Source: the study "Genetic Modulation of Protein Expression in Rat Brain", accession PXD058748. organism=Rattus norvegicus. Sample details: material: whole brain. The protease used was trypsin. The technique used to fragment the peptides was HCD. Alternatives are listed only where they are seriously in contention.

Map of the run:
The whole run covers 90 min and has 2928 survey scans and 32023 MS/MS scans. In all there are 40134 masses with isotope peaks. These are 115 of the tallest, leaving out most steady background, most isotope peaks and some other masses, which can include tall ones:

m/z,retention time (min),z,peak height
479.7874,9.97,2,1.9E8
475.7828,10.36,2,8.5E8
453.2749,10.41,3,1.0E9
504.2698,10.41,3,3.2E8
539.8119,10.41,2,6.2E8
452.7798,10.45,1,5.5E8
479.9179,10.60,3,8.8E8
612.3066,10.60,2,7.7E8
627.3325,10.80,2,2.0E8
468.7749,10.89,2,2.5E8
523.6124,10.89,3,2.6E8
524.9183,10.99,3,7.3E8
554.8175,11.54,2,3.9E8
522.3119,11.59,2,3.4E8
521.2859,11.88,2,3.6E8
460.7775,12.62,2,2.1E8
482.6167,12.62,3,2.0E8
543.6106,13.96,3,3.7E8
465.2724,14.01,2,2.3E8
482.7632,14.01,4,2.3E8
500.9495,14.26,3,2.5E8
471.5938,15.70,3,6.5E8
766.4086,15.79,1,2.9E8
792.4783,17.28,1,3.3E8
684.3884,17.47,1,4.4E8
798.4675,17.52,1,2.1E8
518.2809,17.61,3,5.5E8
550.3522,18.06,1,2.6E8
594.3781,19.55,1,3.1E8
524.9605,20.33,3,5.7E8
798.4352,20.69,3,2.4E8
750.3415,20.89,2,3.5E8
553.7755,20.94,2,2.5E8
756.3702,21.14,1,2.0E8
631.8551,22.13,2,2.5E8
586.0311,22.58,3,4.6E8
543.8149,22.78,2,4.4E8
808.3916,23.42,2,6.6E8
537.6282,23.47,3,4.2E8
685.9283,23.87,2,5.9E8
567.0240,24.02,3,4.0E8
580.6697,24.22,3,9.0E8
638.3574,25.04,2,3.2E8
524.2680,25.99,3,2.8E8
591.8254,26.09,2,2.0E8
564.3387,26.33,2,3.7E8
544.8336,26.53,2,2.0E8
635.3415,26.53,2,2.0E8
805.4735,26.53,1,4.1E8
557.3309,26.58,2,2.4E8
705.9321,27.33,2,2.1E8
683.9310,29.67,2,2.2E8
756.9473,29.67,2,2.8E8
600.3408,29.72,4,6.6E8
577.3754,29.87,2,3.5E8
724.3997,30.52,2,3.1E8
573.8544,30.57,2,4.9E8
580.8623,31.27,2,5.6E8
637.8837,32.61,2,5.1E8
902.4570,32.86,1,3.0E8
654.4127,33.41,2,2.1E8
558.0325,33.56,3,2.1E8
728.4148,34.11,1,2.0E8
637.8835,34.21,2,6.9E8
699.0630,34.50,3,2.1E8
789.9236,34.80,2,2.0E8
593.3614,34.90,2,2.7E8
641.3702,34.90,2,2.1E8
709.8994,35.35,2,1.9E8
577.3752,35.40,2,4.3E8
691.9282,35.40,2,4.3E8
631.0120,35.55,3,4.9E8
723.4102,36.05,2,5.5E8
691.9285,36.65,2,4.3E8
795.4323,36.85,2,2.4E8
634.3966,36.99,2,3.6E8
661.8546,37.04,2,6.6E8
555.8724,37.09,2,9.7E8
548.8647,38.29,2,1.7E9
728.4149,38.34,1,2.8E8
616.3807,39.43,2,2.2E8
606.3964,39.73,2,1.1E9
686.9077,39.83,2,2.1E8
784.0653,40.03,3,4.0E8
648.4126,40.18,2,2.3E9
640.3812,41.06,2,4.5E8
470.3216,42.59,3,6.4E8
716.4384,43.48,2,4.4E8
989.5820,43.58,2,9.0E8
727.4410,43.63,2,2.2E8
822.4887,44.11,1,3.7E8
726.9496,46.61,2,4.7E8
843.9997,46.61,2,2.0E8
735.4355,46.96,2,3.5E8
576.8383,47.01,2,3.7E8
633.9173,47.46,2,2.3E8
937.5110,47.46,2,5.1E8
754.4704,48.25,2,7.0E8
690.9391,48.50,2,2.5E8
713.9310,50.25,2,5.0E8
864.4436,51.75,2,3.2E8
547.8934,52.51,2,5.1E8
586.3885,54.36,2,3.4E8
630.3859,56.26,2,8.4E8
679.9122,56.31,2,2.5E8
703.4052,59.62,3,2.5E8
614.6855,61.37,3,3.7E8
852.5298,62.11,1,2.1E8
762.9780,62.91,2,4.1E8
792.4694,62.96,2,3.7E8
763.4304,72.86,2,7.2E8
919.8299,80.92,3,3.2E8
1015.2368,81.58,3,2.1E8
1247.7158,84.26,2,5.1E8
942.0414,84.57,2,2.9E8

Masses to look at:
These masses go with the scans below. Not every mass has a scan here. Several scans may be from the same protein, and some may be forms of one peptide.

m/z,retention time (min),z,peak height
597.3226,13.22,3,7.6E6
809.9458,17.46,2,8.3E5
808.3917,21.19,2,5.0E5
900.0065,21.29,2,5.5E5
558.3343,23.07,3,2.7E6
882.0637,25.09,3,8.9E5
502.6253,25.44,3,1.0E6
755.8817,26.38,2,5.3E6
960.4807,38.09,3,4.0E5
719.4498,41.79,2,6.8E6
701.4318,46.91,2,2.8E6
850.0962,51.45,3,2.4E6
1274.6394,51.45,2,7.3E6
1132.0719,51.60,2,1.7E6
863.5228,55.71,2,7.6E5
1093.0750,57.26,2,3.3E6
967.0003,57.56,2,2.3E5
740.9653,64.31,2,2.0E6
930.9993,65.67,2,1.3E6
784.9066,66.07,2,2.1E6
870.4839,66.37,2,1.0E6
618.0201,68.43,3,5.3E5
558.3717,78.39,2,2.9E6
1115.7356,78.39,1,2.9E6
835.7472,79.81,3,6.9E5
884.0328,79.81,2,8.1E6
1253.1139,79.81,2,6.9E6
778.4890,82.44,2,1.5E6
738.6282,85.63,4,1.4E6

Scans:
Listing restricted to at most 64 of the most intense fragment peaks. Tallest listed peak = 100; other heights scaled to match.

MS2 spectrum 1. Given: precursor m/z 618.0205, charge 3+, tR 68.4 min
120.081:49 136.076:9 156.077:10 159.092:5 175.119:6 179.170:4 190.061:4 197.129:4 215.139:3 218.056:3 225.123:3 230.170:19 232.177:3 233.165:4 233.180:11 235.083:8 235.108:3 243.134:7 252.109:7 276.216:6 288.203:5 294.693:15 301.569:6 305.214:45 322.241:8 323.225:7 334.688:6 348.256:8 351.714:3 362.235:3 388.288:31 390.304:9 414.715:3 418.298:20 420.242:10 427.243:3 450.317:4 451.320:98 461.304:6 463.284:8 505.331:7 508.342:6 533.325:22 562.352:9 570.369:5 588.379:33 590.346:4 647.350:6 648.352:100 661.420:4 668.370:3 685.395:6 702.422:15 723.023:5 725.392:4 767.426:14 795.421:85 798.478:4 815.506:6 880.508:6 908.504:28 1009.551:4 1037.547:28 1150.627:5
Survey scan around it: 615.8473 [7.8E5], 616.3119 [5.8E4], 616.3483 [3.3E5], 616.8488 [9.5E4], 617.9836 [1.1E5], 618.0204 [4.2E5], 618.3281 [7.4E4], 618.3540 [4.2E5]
Ion assignments: 451.32: y1+, 588.38: y2+, 294.69: y2++, 702.42: y3+, 351.71: y3++, 815.51: y4+, 418.30: b1+, 533.33: b2+, 648.35: b3+, 795.42: b4+, 908.50: b5+, 1037.55: b6+, 1150.63: b7+, 570.37: y2-H2O+, 685.40: y3-NH3+, 798.48: y4-NH3+, 390.30: a1+, 505.33: a2+, 767.43: a4+, 880.51: a5+, 1009.55: a6+, 215.14: LE-CO internal, 225.12: LE-H2O internal, 243.13: LE internal, 252.11: NH internal, 120.08: imm F, 305.21: tag ion
ID: [+304.2071]-LDDFLELNHK[+304.2071] - very strong, 99%
From: Ubiquitin-like domain-containing CTD phosphatase 1 (Ublcp1, Q5FWT7)

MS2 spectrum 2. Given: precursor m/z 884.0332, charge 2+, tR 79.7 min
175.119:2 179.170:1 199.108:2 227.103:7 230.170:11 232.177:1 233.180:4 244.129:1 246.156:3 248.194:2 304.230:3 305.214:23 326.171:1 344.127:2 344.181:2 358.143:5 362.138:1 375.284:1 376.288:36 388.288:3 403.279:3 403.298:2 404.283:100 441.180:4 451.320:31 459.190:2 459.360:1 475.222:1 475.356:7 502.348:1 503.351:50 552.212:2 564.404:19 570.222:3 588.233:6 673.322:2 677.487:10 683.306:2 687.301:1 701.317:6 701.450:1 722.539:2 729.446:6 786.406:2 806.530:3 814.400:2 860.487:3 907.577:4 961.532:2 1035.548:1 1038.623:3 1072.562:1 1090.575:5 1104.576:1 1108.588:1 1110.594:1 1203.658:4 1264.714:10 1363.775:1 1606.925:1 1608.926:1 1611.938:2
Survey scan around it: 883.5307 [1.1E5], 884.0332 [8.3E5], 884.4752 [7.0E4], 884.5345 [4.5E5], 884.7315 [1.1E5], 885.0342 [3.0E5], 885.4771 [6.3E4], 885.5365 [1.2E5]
Ion assignments: 451.32: y1+, 564.40: y2+, 677.49: y3+, 806.53: y4+, 907.58: y5+, 1038.62: y6+, 1264.71: y8+, 1363.78: y9+, 404.28: b1+, 503.35: b2+, 729.45: b4+, 860.49: b5+, 961.53: b6+, 1090.58: b7+, 1203.66: b8+, 1072.56: b7-H2O+, 376.29: a1+, 475.36: a2+, 701.45: a4+, 199.11: PE-CO internal, 227.10: PE internal, 326.17: VPE internal, 344.13: EMT-H2O internal, 344.18: TEI internal, 358.14: PEM internal, 362.14: EMT internal, 459.19: PEMT internal, 475.22: MTEI internal, 588.23: PEMTE internal, 701.32: PEMTEI internal, 305.21: tag ion
ID: [+304.2071]-VVPEMTEILK[+304.2071] - very strong, 99%
From: Electron transfer flavoprotein subunit alpha, mitochondrial (Etfa, P13803)

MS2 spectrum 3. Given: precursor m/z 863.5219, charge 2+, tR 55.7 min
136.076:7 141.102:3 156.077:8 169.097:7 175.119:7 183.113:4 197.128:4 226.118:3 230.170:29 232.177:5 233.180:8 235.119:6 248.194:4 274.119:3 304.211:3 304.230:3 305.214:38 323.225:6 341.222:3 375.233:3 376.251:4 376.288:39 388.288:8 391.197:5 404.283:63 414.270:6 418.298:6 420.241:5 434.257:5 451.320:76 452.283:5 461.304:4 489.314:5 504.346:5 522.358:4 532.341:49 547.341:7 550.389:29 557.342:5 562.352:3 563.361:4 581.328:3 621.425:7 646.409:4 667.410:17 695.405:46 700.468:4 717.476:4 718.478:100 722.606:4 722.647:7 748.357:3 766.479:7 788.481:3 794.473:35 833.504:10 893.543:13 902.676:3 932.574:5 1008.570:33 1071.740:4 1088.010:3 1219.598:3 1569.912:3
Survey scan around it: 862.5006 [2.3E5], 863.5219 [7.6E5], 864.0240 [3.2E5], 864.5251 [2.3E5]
Ion assignments: 451.32: y1+, 550.39: y2+, 621.43: y3+, 718.48: y4+, 833.50: y5+, 932.57: y6+, 404.28: b1+, 532.34: b2+, 695.41: b3+, 794.47: b4+, 893.54: b5+, 1008.57: b6+, 700.47: y4-H2O+, 376.29: a1+, 504.35: a2+, 667.41: a3+, 766.48: a4+, 141.10: PA-CO internal, 169.10: PA internal, 391.20: QYV internal, 136.08: imm Y, 305.21: tag ion
ID: [+304.2071]-VQYVVDPAVK[+304.2071] - very strong, 99%
From: Anaphase-promoting complex subunit 1 (Anapc1, A6HQ36)

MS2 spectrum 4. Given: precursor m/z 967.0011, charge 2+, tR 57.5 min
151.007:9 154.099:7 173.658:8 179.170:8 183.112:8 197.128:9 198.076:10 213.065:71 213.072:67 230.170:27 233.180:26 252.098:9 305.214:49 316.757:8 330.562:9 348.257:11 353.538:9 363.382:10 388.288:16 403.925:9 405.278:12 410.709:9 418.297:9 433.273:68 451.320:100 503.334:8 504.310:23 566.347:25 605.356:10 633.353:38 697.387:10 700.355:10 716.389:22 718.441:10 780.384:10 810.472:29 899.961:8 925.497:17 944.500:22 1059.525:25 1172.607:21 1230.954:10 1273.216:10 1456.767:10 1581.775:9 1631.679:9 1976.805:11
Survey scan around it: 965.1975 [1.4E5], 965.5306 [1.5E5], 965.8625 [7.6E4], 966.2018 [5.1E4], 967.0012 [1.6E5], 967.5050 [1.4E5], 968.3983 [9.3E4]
Ion assignments: 451.32: y1+, 566.35: y2+, 697.39: y3+, 810.47: y4+, 925.50: y5+, 433.27: b1+, 504.31: b2+, 633.35: b3+, 780.38: b4+, 716.39: b4-CH4SO+, 944.50: b6-CH4SO+, 1059.53: b7-CH4SO+, 1172.61: b8-CH4SO+, 405.28: a1+, 605.36: a3+, 305.21: tag ion
ID: [+304.2071]-QAEM[+15.9949]LDDLMDK[+304.2071] - very strong, 99%
From: Adenylate kinase 2, mitochondrial (Ak2, P29410)

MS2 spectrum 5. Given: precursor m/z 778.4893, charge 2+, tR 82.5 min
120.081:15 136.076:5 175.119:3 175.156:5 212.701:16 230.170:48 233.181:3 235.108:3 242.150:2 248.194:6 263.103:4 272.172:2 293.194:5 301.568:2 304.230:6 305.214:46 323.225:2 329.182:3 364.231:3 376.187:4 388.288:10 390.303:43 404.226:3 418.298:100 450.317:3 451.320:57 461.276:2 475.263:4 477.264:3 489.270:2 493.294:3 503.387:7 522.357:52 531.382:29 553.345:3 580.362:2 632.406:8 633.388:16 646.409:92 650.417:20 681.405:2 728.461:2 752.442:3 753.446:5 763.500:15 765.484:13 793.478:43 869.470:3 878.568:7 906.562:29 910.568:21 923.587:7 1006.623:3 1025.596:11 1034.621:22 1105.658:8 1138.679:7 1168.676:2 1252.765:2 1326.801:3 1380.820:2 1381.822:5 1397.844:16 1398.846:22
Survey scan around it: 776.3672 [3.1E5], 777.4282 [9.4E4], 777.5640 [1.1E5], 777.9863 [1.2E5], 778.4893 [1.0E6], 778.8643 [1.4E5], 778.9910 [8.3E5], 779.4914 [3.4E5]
Ion assignments: 451.32: y1+, 522.36: y2+, 650.42: y3+, 763.50: y4+, 910.57: y5+, 1025.60: y6+, 1138.68: y7+, 418.30: b1+, 531.38: b2+, 646.41: b3+, 793.48: b4+, 906.56: b5+, 1034.62: b6+, 1105.66: b7+, 632.41: y3-H2O+, 633.39: y3-NH3+, 390.30: a1+, 503.39: a2+, 765.48: a4+, 878.57: a5+, 1006.62: a6+, 235.11: DF-CO internal, 242.15: LQ internal, 263.10: DF internal, 376.19: IDF internal, 489.27: IDFL internal, 120.08: imm F, 305.21: tag ion
ID: [+304.2071]-LIDFLQAK[+304.2071] - very strong, 99%
From: Citron rho-interacting kinase (Cit, E9PSL7)

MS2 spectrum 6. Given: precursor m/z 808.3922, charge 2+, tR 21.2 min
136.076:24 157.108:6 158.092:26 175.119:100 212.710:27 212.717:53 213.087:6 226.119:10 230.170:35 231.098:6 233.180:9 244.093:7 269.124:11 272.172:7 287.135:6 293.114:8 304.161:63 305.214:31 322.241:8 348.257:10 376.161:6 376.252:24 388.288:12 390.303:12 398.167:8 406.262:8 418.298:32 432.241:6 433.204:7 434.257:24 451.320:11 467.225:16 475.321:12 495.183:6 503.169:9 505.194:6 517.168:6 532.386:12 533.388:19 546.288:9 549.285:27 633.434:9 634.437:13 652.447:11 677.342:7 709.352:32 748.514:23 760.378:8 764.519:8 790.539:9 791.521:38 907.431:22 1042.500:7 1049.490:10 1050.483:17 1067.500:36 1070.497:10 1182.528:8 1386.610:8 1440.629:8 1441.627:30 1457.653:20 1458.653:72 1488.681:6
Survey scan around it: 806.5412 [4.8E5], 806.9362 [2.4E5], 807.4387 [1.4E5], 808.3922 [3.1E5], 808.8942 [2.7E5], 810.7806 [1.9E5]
Ion assignments: 175.12: y1+, 304.16: y2+, 433.20: y3+, 546.29: y4+, 709.35: y5+, 1067.50: y8+, 1182.53: y9+, 434.26: b1+, 549.29: b2+, 677.34: b3+, 907.43: b5+, 1070.50: b6+, 157.11: y1-H2O+, 158.09: y1-NH3+, 287.14: y2-NH3+, 1049.49: y8-H2O+, 1050.48: y8-NH3+, 760.38: b4-H2O+, 406.26: a1+, 1042.50: a6+, 136.08: imm Y, 305.21: tag ion
ID: [+304.2071]-EDQTEYLEER - very strong, 99%
From: Heat shock protein HSP 90-alpha (Hsp90aa1, P82995) (or a close relative)

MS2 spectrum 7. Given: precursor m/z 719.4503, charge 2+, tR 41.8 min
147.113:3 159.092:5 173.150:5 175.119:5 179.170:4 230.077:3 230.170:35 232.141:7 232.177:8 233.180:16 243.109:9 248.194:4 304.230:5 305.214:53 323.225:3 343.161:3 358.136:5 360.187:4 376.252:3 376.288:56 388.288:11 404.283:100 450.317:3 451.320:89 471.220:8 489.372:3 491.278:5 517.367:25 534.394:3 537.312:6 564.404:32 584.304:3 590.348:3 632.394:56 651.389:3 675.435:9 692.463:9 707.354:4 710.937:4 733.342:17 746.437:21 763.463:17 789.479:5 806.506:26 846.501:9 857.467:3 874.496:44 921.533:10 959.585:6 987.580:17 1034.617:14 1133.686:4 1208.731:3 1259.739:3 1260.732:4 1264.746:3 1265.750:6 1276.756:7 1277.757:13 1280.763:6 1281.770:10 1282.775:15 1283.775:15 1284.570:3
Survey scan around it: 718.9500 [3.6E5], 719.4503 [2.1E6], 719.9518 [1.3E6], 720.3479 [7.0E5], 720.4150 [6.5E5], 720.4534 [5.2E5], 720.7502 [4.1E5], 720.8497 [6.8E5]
Ion assignments: 451.32: y1+, 564.40: y2+, 692.46: y3+, 806.51: y4+, 921.53: y5+, 1034.62: y6+, 404.28: b1+, 517.37: b2+, 632.39: b3+, 746.44: b4+, 874.50: b5+, 987.58: b6+, 675.44: y3-NH3+, 789.48: y4-NH3+, 857.47: b5-NH3+, 376.29: a1+, 489.37: a2+, 846.50: a5+, 959.59: a6+, 710.94: parent-NH3++, 230.08: DN internal, 243.11: NQ internal, 343.16: LDN internal, 358.14: DNQ internal, 471.22: LDNQ internal, 305.21: tag ion
ID: [+304.2071]-VLDNQIK[+304.2071] - very strong, 99%
From: Citron rho-interacting kinase (Cit, E9PSL7)

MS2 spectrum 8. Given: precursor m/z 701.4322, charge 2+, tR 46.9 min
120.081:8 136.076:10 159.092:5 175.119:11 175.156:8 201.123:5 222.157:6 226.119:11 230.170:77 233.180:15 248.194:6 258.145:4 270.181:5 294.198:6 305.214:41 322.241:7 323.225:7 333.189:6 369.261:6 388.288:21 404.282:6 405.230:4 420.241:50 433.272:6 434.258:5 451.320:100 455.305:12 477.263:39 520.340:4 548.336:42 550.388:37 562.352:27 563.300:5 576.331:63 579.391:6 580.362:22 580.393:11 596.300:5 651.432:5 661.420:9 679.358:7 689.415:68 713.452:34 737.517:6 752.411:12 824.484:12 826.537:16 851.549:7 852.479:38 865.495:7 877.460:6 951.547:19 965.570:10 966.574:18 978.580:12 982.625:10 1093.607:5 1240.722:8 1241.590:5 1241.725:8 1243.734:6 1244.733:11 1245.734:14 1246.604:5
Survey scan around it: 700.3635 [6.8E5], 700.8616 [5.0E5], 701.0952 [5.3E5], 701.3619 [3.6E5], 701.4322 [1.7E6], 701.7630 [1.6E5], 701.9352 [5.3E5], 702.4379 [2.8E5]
Ion assignments: 451.32: y1+, 550.39: y2+, 713.45: y3+, 826.54: y4+, 982.63: y6+, 420.24: b1+, 477.26: b2+, 576.33: b3+, 689.42: b4+, 852.48: b5+, 951.55: b6+, 548.34: a3+, 661.42: a4+, 824.48: a5+, 270.18: GVL internal, 136.08: imm Y, 305.21: tag ion
ID: [+304.2071]-DGVLYVK[+304.2071] - very strong, 99%
From: Anaphase-promoting complex subunit 1 (Anapc1, A6HQ36)

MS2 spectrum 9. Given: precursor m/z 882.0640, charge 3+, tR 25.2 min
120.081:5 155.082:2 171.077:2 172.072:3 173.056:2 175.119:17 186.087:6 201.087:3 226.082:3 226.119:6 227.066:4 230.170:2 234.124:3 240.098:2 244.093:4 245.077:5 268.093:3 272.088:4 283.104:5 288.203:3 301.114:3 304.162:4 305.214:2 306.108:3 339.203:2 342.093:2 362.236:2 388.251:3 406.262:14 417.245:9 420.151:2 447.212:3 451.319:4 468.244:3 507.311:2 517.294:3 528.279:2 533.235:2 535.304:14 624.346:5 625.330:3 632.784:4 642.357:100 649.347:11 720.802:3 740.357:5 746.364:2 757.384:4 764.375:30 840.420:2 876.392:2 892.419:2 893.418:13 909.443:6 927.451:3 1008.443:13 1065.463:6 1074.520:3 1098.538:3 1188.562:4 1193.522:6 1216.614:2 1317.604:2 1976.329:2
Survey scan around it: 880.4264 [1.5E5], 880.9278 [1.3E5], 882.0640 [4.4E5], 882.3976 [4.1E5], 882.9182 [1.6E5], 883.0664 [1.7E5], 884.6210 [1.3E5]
Ion assignments: 175.12: y1+, 304.16: y2+, 417.25: y3+, 642.36: y5+, 757.38: y6+, 876.39: y15++, 406.26: b1+, 535.30: b2+, 649.35: b3+, 764.38: b4+, 893.42: b5+, 528.28: y4-NH3+, 624.35: y5-H2O+, 625.33: y5-NH3+, 740.36: y6-NH3+, 840.42: y7-CH4SO+, 927.45: y8-CH4SO+, 1074.52: y9-CH4SO+, 1188.56: y10-CH4SO+, 1317.60: y11-CH4SO+, 517.29: b2-H2O+, 746.36: b4-H2O+, 507.31: a2+, 172.07: NG internal, 186.09: GQ internal, 201.09: AE internal, 226.08: EN-H2O internal, 226.12: PQ internal, 227.07: DE-H2O internal, 244.09: EN internal, 245.08: DE internal, 283.10: ENG-H2O internal, 301.11: ENG internal, 339.20: PQL internal, 468.24: PQLE internal, 120.08: imm F, 305.21: tag ion
ID: [+304.2071]-TENDENGQAENFSM[+15.9949]DPQLER - very strong, 99%
From: Dynamin-3 (Dnm3, Q08877)

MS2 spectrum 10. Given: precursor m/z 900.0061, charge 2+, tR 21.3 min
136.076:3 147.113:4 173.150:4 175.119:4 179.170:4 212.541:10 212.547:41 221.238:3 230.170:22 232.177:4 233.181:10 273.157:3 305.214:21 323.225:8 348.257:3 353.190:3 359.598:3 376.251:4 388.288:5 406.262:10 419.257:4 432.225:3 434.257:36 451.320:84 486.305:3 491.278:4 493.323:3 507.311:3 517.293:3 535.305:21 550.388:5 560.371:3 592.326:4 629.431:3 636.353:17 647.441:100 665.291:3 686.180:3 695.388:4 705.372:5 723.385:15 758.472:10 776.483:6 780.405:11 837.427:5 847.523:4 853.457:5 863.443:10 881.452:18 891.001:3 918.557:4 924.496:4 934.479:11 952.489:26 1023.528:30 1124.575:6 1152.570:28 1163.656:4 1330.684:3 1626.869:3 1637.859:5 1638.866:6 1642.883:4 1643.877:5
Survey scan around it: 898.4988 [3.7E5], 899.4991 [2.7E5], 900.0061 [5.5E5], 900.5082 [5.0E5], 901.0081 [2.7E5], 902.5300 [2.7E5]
Ion assignments: 451.32: y1+, 550.39: y2+, 647.44: y3+, 776.48: y4+, 847.52: y5+, 918.56: y6+, 1163.66: y9+, 434.26: b1+, 535.31: b2+, 636.35: b3+, 723.39: b4+, 780.41: b5+, 881.45: b6+, 952.49: b7+, 1023.53: b8+, 1152.57: b9+, 629.43: y3-H2O+, 758.47: y4-H2O+, 517.29: b2-H2O+, 705.37: b4-H2O+, 863.44: b6-H2O+, 934.48: b7-H2O+, 1330.68: b11-H2O+, 406.26: a1+, 507.31: a2+, 695.39: a4+, 853.46: a6+, 924.50: a7+, 1124.58: a9+, 891.00: parent-H2O++, 305.21: tag ion
ID: [+304.2071]-ETTSGTAAEPVK[+304.2071] - very strong, 99%
From: Cyclin-dependent kinase 12 (Cdk12, Q3MJK5)

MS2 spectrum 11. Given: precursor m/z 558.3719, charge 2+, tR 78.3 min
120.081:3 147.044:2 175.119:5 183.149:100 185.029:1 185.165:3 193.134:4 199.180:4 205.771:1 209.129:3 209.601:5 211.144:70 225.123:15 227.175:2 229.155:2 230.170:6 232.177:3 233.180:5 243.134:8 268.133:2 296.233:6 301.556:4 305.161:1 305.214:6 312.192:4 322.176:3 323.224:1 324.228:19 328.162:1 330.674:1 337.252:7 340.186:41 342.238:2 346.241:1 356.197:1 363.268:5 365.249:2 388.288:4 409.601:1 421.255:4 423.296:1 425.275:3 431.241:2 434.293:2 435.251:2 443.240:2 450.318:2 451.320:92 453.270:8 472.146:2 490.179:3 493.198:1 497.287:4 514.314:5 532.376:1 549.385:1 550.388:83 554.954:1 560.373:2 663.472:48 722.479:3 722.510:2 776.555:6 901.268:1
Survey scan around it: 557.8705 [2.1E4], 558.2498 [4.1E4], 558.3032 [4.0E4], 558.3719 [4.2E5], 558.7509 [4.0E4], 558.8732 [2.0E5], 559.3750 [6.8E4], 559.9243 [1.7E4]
Ion assignments: 451.32: y1+, 550.39: y2+, 663.47: y3+, 776.56: y4+, 243.13: b2+, 340.19: b3+, 453.27: b4+, 434.29: y1-NH3+, 532.38: y2-H2O+, 225.12: b2-H2O+, 322.18: b3-H2O+, 312.19: a3+, 425.28: a4+, 183.15: LP-CO internal, 199.18: II-CO internal, 211.14: LP internal, 227.18: II internal, 324.23: LPI internal, 423.30: PIIV internal, 305.21: tag ion
ID: [+42.0106]-SLPIIVK[+304.2071] - strong, 95%
From: Ubiquitin-like domain-containing CTD phosphatase 1 (Ublcp1, Q5FWT7)

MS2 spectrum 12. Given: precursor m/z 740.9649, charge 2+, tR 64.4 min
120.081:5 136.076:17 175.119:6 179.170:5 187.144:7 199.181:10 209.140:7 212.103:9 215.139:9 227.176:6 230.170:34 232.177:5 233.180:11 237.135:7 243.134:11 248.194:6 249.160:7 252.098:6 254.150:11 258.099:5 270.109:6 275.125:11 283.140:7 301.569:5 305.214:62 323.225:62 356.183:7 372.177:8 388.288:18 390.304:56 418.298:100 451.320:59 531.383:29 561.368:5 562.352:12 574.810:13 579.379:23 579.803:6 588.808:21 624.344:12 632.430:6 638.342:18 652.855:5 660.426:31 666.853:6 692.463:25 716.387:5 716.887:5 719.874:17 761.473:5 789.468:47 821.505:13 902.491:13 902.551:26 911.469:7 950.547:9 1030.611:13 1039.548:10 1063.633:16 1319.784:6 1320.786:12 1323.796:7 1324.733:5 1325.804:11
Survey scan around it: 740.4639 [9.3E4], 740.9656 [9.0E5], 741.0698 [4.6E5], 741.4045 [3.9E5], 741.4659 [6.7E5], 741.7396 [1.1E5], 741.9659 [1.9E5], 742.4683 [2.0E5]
Ion assignments: 451.32: y1+, 579.38: y2+, 692.46: y3+, 821.51: y4+, 950.55: y5+, 1063.63: y6+, 418.30: b1+, 531.38: b2+, 660.43: b3+, 789.47: b4+, 902.55: b5+, 1030.61: b6+, 561.37: y2-H2O+, 562.35: y2-NH3+, 390.30: a1+, 632.43: a3+, 761.47: a4+, 215.14: LE-CO internal, 243.13: LE internal, 372.18: LEE internal, 305.21: tag ion
ID: [+304.2071]-ILEELQK[+304.2071] - weak, 55%; alternatively [+304.2071]-LLEELQK[+304.2071] - very weak, 15%; alternatively [+304.2071]-IIEEIQK[+304.2071] - very weak, 15%; alternatively [+304.2071]-LIEEIQK[+304.2071] - very weak, 15%
From: Ankyrin repeat domain-containing protein 17 (Ankrd17, A0A8I6AAR9)

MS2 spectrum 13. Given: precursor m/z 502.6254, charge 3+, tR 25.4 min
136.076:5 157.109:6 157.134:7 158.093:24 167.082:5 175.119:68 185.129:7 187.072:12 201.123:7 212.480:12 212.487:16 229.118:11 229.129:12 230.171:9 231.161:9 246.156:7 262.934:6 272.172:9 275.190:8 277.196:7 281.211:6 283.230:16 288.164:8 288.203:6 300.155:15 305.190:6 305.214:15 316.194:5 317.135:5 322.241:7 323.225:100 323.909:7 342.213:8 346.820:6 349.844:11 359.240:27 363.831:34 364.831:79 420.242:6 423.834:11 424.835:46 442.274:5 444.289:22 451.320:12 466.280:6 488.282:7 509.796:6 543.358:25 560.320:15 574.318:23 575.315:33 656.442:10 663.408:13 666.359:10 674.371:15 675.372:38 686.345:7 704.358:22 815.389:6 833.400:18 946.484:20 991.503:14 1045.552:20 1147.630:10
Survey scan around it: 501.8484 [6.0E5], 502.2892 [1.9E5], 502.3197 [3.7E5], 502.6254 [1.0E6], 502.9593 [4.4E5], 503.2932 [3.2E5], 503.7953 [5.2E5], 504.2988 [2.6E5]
Ion assignments: 175.12: y1+, 246.16: y2+, 359.24: y3+, 488.28: y4+, 575.32: y5+, 288.16: y5++, 704.36: y6+, 833.40: y7+, 946.48: y8+, 1045.55: y9+, 231.16: b1++, 466.28: b5++, 509.80: b6++, 1147.63: b7+, 574.32: b7++, 157.11: y1-H2O+, 158.09: y1-NH3+, 229.13: y2-NH3+, 342.21: y3-NH3+, 686.35: y6-H2O+, 815.39: y7-H2O+, 543.36: b2-NH3+, 656.44: b3-NH3+, 305.21: tag ion
ID: [+304.2071]-RVLEESELAR - very strong, 99%
From: Neurabin-2 (Ppp1r9b, O35274)

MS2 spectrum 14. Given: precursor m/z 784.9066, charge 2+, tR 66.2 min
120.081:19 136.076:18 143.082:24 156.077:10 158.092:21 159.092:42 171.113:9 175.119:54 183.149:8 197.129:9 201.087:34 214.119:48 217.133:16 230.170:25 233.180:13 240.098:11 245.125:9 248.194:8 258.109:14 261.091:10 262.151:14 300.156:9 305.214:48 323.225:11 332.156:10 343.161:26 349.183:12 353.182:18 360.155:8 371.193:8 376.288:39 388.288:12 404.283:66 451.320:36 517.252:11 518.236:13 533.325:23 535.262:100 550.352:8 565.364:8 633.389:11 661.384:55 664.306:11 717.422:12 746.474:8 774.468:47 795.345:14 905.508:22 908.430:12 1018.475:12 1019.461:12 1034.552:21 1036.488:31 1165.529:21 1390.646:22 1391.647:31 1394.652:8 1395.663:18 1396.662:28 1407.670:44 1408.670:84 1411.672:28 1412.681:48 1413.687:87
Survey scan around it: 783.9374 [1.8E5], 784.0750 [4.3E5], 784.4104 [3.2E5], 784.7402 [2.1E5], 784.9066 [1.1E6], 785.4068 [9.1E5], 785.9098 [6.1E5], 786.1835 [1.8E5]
Ion assignments: 175.12: y1+, 262.15: y2+, 349.18: y3+, 535.26: y4+, 664.31: y5+, 795.35: y6+, 908.43: y7+, 1036.49: y8+, 1165.53: y9+, 404.28: b1+, 533.33: b2+, 661.38: b3+, 774.47: b4+, 905.51: b5+, 1034.55: b6+, 158.09: y1-NH3+, 245.13: y2-NH3+, 332.16: y3-NH3+, 517.25: y4-H2O+, 518.24: y4-NH3+, 1018.48: y8-H2O+, 1019.46: y8-NH3+, 376.29: a1+, 633.39: a3+, 746.47: a4+, 240.10: EQ-H2O internal, 258.11: EQ internal, 261.09: ME internal, 353.18: EQL-H2O internal, 371.19: EQL internal, 159.09: imm W, 305.21: tag ion
ID: [+304.2071]-VEQLMEWSSR - very strong, 99%
From: Tumor suppressor candidate 3 (Tusc3, A0A0G2KAE2)

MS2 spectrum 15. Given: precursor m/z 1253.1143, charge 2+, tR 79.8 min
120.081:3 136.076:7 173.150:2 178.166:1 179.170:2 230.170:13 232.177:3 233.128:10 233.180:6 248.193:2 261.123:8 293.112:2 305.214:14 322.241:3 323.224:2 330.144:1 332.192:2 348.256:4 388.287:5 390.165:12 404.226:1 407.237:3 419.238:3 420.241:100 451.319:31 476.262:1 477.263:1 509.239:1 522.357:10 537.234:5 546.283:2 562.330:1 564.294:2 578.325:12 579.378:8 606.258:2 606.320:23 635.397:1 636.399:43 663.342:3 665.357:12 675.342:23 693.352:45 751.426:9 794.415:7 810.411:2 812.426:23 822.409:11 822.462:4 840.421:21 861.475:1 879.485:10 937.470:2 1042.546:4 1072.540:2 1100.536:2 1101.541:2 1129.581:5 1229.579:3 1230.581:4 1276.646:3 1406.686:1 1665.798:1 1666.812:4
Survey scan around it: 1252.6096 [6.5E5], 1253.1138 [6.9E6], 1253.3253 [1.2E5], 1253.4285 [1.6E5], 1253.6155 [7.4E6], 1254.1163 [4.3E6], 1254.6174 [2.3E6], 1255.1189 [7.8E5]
Ion assignments: 451.32: y1+, 522.36: y2+, 579.38: y3+, 636.40: y4+, 751.43: y5+, 822.46: y6+, 879.49: y7+, 1042.55: y8+, 1129.58: y9+, 1276.65: y10+, 1665.80: y13+, 420.24: b1+, 606.32: b2+, 693.35: b3+, 840.42: b4+, 937.47: b5+, 1100.54: b6+, 1229.58: b7+, 861.48: y7-H2O+, 675.34: b3-H2O+, 822.41: b4-H2O+, 578.33: a2+, 665.36: a3+, 812.43: a4+, 1072.54: a6+, 233.13: PY-CO internal, 261.12: PY internal, 293.11: YE internal, 390.17: PYE internal, 537.23: FPYE internal, 120.08: imm F, 136.08: imm Y, 305.21: tag ion, 1101.54: b6+ M+1, 1230.58: b7+ M+1
ID: [+304.2071]-DWSFPYEFSYGADGGAK[+304.2071] - very strong, 99%
From: Atlastin-1 (Atl1, Q6PST4)

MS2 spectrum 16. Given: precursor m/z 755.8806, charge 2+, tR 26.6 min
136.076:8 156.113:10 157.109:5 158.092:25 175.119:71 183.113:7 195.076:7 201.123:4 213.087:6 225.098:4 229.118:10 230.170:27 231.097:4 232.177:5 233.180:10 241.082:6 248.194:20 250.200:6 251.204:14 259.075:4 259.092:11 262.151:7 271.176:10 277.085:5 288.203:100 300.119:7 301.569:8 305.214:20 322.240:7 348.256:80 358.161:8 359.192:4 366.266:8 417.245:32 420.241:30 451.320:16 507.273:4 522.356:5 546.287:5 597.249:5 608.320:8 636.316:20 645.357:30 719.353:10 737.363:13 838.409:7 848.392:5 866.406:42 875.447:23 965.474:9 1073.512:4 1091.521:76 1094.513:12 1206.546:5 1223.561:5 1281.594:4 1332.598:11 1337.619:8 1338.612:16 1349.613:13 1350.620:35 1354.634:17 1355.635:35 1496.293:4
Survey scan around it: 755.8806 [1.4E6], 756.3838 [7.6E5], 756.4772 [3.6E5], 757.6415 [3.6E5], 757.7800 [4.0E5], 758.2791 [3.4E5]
Ion assignments: 175.12: y1+, 288.20: y2+, 417.25: y3+, 546.29: y4+, 645.36: y5+, 875.45: y7+, 1091.52: y9+, 420.24: b1+, 507.27: b2+, 636.32: b3+, 737.36: b4+, 866.41: b5+, 965.47: b6+, 1094.51: b7+, 1223.56: b8+, 157.11: y1-H2O+, 158.09: y1-NH3+, 271.18: y2-NH3+, 1073.51: y9-H2O+, 719.35: b4-H2O+, 848.39: b5-H2O+, 608.32: a3+, 838.41: a5+, 201.12: EV-CO internal, 213.09: ET-H2O internal, 229.12: EV internal, 231.10: ET internal, 241.08: EE-H2O internal, 259.09: EE internal, 358.16: EVE internal, 305.21: tag ion
ID: [+304.2071]-DSETEVEELR - very strong, 99%
From: Oxidation resistance protein 1 (Oxr1, A0A0G2K7Y2)

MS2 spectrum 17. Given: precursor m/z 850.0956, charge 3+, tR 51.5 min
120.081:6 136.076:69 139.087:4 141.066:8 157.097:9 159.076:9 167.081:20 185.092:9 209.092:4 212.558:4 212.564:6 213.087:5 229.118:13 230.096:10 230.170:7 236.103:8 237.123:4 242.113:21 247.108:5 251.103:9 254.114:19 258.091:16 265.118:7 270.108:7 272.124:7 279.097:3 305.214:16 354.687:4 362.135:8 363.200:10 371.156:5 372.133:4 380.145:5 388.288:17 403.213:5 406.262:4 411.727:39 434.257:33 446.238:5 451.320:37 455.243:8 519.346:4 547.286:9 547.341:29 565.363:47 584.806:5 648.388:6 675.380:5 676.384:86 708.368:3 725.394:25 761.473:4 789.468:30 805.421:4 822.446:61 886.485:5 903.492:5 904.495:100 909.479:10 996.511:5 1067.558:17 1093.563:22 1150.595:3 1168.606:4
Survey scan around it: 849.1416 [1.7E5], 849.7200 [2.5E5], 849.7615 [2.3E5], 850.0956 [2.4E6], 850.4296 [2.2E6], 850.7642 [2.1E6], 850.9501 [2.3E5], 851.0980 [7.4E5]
Ion assignments: 451.32: y1+, 565.36: y2+, 725.39: y3+, 363.20: y3++, 822.45: y4+, 411.73: y4++, 909.48: y5+, 455.24: y5++, 996.51: y6+, 1093.56: y7+, 547.29: y7++, 434.26: b1+, 547.34: b2+, 676.38: b3+, 789.47: b4+, 904.50: b5+, 1067.56: b6+, 1168.61: b7+, 708.37: y3-NH3+, 354.69: y3-NH3++, 805.42: y4-NH3+, 403.21: y4-NH3++, 446.24: y5-H2O++, 886.49: b5-H2O+, 1150.60: b7-H2O+, 406.26: a1+, 519.35: a2+, 648.39: a3+, 761.47: a4+, 141.07: TG-H2O internal, 157.10: PS-CO internal, 159.08: TG internal, 167.08: PS-H2O internal, 185.09: PS internal, 229.12: ID internal, 230.10: PC[+57.0215]-CO internal, 237.12: YT-CO internal, 247.11: YT-H2O internal, 251.10: DY-CO internal, 254.11: PSS-H2O internal, 258.09: PC[+57.0215] internal, 265.12: YT internal, 272.12: PSS internal, 279.10: DY internal, 362.14: DYT-H2O internal, 372.13: PC[+57.0215]N internal, 380.15: DYT internal, 136.08: imm Y, 305.21: tag ion
ID: [+304.2071]-EIEIDYTGTEPSSPC[+57.0215]NK[+304.2071] - very strong, 99%
From: Cell cycle control protein (Tmem30a, A0A0G2JXG3)

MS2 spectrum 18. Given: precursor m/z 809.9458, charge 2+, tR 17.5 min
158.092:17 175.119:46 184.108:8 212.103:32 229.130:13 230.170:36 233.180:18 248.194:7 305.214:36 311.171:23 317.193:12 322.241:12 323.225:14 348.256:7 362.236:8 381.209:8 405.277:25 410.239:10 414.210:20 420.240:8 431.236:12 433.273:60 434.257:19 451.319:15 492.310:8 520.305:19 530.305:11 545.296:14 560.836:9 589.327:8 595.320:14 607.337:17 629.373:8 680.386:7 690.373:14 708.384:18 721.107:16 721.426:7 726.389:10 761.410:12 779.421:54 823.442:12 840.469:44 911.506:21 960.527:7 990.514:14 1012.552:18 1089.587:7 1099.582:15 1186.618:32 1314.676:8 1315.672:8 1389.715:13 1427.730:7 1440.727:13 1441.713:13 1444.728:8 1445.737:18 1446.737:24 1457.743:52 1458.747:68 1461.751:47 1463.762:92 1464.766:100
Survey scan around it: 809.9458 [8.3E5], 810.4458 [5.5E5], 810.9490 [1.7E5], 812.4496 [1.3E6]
Ion assignments: 175.12: y1+, 317.19: y3+, 431.24: y4+, 530.31: y5+, 629.37: y6+, 840.47: y8+, 911.51: y9+, 1012.55: y10+, 1099.58: y11+, 1186.62: y12+, 433.27: b1+, 520.31: b2+, 607.34: b3+, 708.38: b4+, 779.42: b5+, 990.51: b7+, 1089.59: b8+, 158.09: y1-NH3+, 229.13: y2-NH3+, 414.21: y4-NH3+, 726.39: y7-NH3+, 823.44: y8-NH3+, 589.33: b3-H2O+, 690.37: b4-H2O+, 761.41: b5-H2O+, 405.28: a1+, 492.31: a2+, 680.39: a4+, 184.11: PN-CO internal, 212.10: PN internal, 311.17: PNV internal, 410.24: PNVV internal, 595.32: PNVVNA internal, 305.21: tag ion
ID: [+304.2071]-QSSTAPNVVNAAR - very strong, 99%
From: Voltage-gated potassium channel subunit beta-1 (Kcnab1, P63144)

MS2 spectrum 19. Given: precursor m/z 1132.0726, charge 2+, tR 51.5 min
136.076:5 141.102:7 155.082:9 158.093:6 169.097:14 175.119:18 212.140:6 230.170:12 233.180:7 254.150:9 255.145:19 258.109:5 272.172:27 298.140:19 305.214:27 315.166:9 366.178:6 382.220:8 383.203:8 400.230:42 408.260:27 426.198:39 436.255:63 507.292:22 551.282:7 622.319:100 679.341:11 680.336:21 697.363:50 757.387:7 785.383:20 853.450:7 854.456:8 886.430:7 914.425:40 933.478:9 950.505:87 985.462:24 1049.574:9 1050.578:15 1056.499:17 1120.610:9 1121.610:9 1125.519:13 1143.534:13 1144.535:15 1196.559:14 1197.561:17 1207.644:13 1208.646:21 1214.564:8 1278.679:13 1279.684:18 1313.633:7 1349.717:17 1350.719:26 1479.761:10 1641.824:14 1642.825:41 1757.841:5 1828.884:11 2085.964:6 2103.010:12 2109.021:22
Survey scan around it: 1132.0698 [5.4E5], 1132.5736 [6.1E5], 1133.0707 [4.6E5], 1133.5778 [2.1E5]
Ion assignments: 175.12: y1+, 272.17: y2+, 400.23: y3+, 697.36: y6+, 853.45: y8+, 950.51: y9+, 1049.57: y10+, 1120.61: y11+, 1207.64: y12+, 1278.68: y13+, 1349.72: y14+, 1641.82: y16+, 436.26: b1+, 507.29: b2+, 622.32: b3+, 785.38: b4+, 914.43: b5+, 985.46: b6+, 1056.50: b7+, 1143.53: b8+, 1214.56: b9+, 1313.63: b10+, 158.09: y1-NH3+, 255.15: y2-NH3+, 382.22: y3-H2O+, 383.20: y3-NH3+, 680.34: y6-NH3+, 933.48: y9-NH3+, 1125.52: b8-H2O+, 1196.56: b9-H2O+, 408.26: a1+, 757.39: a4+, 886.43: a5+, 141.10: PA-CO internal, 155.08: PG internal, 169.10: PA internal, 254.15: VPG internal, 258.11: EQ internal, 298.14: PAE internal, 426.20: PAEQ internal, 551.28: PGVPAE internal, 136.08: imm Y, 305.21: tag ion, 1121.61: y11+ M+1, 1144.54: b8+ M+1, 1197.56: b9-H2O+ M+1, 1279.68: y13+ M+1, 1350.72: y14+ M+1
ID: [+304.2071]-MADYEAASAVPGVPAEQPR - very strong, 99%
From: Mitochondrial import inner membrane translocase subunit Tim10 B (Timm10b, Q9R1B1)

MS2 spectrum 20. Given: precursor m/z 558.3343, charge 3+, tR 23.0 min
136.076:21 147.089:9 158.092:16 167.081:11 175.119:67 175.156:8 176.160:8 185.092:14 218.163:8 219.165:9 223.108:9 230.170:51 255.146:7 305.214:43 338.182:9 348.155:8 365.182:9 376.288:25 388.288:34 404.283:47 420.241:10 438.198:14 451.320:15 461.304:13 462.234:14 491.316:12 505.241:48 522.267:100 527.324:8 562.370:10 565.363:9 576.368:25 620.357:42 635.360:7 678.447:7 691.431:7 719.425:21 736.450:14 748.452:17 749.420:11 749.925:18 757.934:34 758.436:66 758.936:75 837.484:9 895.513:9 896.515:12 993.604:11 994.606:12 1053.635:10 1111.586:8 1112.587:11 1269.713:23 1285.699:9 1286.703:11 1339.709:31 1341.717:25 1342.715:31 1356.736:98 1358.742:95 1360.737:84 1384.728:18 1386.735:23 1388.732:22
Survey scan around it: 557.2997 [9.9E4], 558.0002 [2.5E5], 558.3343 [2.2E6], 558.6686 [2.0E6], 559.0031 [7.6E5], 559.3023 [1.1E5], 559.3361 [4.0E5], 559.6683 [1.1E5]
Ion assignments: 175.12: y1+, 338.18: y2+, 522.27: y4+, 1053.64: y6+, 527.32: y6++, 1269.71: y8+, 635.36: y8++, 404.28: b1+, 491.32: b2+, 620.36: b3+, 719.43: b4+, 576.37: b5++, 158.09: y1-NH3+, 505.24: y4-NH3+, 376.29: a1+, 691.43: a4+, 348.16: PSY internal, 748.45: SEVK[+304.2071] internal, 136.08: imm Y, 305.21: tag ion
ID: [+304.2071]-VSEVK[+304.2071]PSYR - very strong, 99%
From: Transcriptional regulator protein Pur-beta (Purb, Q68A21)

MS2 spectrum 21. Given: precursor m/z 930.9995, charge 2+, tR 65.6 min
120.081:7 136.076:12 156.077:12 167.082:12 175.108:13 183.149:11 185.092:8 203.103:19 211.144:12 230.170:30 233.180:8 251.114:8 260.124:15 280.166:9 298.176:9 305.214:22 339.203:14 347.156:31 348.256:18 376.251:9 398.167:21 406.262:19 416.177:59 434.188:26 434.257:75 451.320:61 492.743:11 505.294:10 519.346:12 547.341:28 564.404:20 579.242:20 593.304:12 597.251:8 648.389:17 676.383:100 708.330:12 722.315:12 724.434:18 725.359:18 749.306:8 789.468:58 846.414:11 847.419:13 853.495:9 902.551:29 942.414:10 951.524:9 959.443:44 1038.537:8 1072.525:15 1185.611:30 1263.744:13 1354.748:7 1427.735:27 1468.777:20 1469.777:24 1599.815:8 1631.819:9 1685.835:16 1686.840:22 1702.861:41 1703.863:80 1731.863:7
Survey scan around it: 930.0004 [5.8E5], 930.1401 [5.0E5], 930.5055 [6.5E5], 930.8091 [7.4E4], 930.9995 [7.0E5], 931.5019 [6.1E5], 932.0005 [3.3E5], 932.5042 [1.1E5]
Ion assignments: 749.31: y6+, 959.44: y8+, 1072.53: y9+, 1185.61: y10+, 593.30: y10++, 1427.74: y12+, 434.26: b1+, 547.34: b2+, 676.38: b3+, 789.47: b4+, 902.55: b5+, 942.41: y8-NH3+, 406.26: a1+, 519.35: a2+, 648.39: a3+, 339.20: PLQ internal, 725.36: PLQRDD internal, 305.21: tag ion
ID: [+304.2071]-ELEIIPLQRDDES - moderate, 70%; alternatively anything else - very weak, 30%
From: Inositol monophosphatase 1 (Impa1, P97697), if the peptide is right

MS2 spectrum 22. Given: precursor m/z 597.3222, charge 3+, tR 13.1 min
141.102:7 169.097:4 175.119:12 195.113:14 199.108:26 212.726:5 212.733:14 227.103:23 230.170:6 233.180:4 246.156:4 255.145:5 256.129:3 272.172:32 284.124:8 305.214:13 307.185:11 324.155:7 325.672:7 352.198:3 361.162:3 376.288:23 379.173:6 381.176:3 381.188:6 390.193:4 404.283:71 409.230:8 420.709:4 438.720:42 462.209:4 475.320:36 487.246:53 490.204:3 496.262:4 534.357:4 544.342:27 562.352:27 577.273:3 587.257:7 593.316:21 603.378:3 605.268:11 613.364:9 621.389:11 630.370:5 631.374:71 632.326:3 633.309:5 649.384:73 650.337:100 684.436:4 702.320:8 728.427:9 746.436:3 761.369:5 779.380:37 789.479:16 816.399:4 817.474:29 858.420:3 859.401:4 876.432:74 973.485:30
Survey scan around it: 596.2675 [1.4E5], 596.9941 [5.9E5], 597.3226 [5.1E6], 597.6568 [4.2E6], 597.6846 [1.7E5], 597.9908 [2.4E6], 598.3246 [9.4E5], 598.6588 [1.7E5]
Ion assignments: 175.12: y1+, 272.17: y2+, 409.23: y3+, 496.26: y4+, 593.32: y5+, 650.34: y6+, 325.67: y6++, 779.38: y7+, 390.19: y7++, 876.43: y8+, 438.72: y8++, 973.49: y9+, 487.25: y9++, 404.28: b1+, 475.32: b2+, 562.35: b3+, 649.38: b4+, 746.44: b5+, 817.47: b6+, 255.15: y2-NH3+, 632.33: y6-H2O+, 633.31: y6-NH3+, 761.37: y7-H2O+, 381.19: y7-H2O++, 858.42: y8-H2O+, 859.40: y8-NH3+, 544.34: b3-H2O+, 631.37: b4-H2O+, 728.43: b5-H2O+, 376.29: a1+, 534.36: a3+, 621.39: a4+, 789.48: a6+, 141.10: PA-CO internal, 169.10: PA internal, 195.11: PP internal, 199.11: PE-CO internal, 227.10: PE internal, 256.13: SPA internal, 284.12: PEG internal, 324.16: PPE internal, 379.17: GPSH internal, 381.18: PPEG internal, 605.27: PEGPSH internal, 305.21: tag ion
ID: [+304.2071]-VASSPAPPEGPSHPR - very strong, 99%
From: Citron rho-interacting kinase (Cit, E9PSL7)

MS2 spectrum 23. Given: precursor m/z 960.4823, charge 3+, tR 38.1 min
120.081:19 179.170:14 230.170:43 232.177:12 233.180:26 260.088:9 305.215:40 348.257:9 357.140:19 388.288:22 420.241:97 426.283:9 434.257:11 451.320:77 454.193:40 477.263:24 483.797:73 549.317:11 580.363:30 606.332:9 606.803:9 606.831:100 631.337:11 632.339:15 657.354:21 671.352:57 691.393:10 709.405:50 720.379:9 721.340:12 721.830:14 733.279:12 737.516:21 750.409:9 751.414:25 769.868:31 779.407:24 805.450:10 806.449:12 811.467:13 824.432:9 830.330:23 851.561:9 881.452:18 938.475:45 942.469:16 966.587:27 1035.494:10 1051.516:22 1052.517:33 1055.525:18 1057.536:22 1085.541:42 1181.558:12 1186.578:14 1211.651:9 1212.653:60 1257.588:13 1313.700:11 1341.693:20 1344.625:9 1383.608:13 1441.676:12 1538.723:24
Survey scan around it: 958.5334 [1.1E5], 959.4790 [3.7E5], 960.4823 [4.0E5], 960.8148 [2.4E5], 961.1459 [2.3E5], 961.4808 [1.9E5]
Ion assignments: 451.32: y1+, 580.36: y2+, 709.41: y3+, 824.43: y4+, 881.45: y5+, 938.48: y6+, 1085.54: y7+, 1257.59: y9+, 1344.63: y10+, 1441.68: y11+, 721.34: y11++, 1538.72: y12+, 769.87: y12++, 737.52: b1+, 851.56: b2+, 426.28: b2++, 966.59: b3+, 483.80: b3++, 549.32: b4++, 1212.65: b5+, 606.83: b5++, 1341.69: b6+, 671.35: b6++, 691.39: y3-H2O+, 1313.70: a6+, 260.09: SGD internal, 357.14: PSGD internal, 454.19: PPSGD internal, 120.08: imm F, 305.22: tag ion
ID: [+304.2071]-K[+304.2071]NDMDEPPSGDFGGDEEK[+304.2071] - very strong, 99%
From: Chromodomain-helicase-DNA-binding protein 4 (Chd4, E9PU01)

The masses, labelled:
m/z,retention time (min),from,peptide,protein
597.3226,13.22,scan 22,[+304.2071]-VASSPAPPEGPSHPR,Cit
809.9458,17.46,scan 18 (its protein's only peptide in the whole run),[+304.2071]-QSSTAPNVVNAAR,Kcnab1 (rests on one peptide)
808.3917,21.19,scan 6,[+304.2071]-EDQTEYLEER,Hsp90aa1 (or a close relative)
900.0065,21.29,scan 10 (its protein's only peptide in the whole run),[+304.2071]-ETTSGTAAEPVK[+304.2071],Cdk12 (rests on one peptide)
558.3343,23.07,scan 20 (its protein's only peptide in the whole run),[+304.2071]-VSEVK[+304.2071]PSYR,Purb (rests on one peptide)
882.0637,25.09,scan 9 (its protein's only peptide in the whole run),[+304.2071]-TENDENGQAENFSM[+15.9949]DPQLER,Dnm3 (rests on one peptide)
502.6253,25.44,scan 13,[+304.2071]-RVLEESELAR,Ppp1r9b
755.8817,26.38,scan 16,[+304.2071]-DSETEVEELR,Oxr1
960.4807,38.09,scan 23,[+304.2071]-K[+304.2071]NDMDEPPSGDFGGDEEK[+304.2071],Chd4
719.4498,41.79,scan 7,[+304.2071]-VLDNQIK[+304.2071],Cit
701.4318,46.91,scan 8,[+304.2071]-DGVLYVK[+304.2071],Anapc1
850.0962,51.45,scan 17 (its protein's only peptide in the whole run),[+304.2071]-EIEIDYTGTEPSSPC[+57.0215]NK[+304.2071],Tmem30a (rests on one peptide)
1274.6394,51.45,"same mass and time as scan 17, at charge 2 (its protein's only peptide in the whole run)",[+304.2071]-EIEIDYTGTEPSSPC[+57.0215]NK[+304.2071],Tmem30a (rests on one peptide)
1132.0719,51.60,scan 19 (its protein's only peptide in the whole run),[+304.2071]-MADYEAASAVPGVPAEQPR,Timm10b (rests on one peptide)
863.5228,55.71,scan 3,[+304.2071]-VQYVVDPAVK[+304.2071],Anapc1
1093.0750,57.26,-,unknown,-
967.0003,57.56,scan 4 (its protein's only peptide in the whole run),[+304.2071]-QAEM[+15.9949]LDDLMDK[+304.2071],Ak2 (rests on one peptide)
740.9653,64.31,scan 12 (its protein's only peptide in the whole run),[+304.2071]-ILEELQK[+304.2071] (I or L uncertain),Ankrd17 (rests on one peptide)
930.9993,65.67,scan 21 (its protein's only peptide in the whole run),[+304.2071]-ELEIIPLQRDDES (uncertain),"Impa1, if the peptide is right (rests on one peptide)"
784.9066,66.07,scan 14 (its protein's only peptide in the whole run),[+304.2071]-VEQLMEWSSR,Tusc3 (rests on one peptide)
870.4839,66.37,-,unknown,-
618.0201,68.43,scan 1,[+304.2071]-LDDFLELNHK[+304.2071],Ublcp1
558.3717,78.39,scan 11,[+42.0106]-SLPIIVK[+304.2071],Ublcp1
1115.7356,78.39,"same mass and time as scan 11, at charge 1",[+42.0106]-SLPIIVK[+304.2071],Ublcp1
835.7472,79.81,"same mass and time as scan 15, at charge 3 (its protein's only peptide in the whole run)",[+304.2071]-DWSFPYEFSYGADGGAK[+304.2071],Atl1 (rests on one peptide)
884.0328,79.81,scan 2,[+304.2071]-VVPEMTEILK[+304.2071],Etfa
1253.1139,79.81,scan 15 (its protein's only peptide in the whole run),[+304.2071]-DWSFPYEFSYGADGGAK[+304.2071],Atl1 (rests on one peptide)
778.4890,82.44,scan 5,[+304.2071]-LIDFLQAK[+304.2071],Cit
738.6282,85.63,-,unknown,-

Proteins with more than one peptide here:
- Scans 1 and 11: 2 peptides of Ubiquitin-like domain-containing CTD phosphatase 1 (Ublcp1, Q5FWT7). These scans cover residues 2-8 and 297-306 of its 318 residues.
- Scans 3 and 8: 2 peptides of Anaphase-promoting complex subunit 1 (Anapc1, A6HQ36). These scans cover residues 236-245 and 1694-1700 of its 1944 residues.
- Scans 5, 7 and 22: 3 peptides of Citron rho-interacting kinase (Cit, E9PSL7). These scans cover residues 768-774, 1263-1270 and 1963-1977 of its 2055 residues.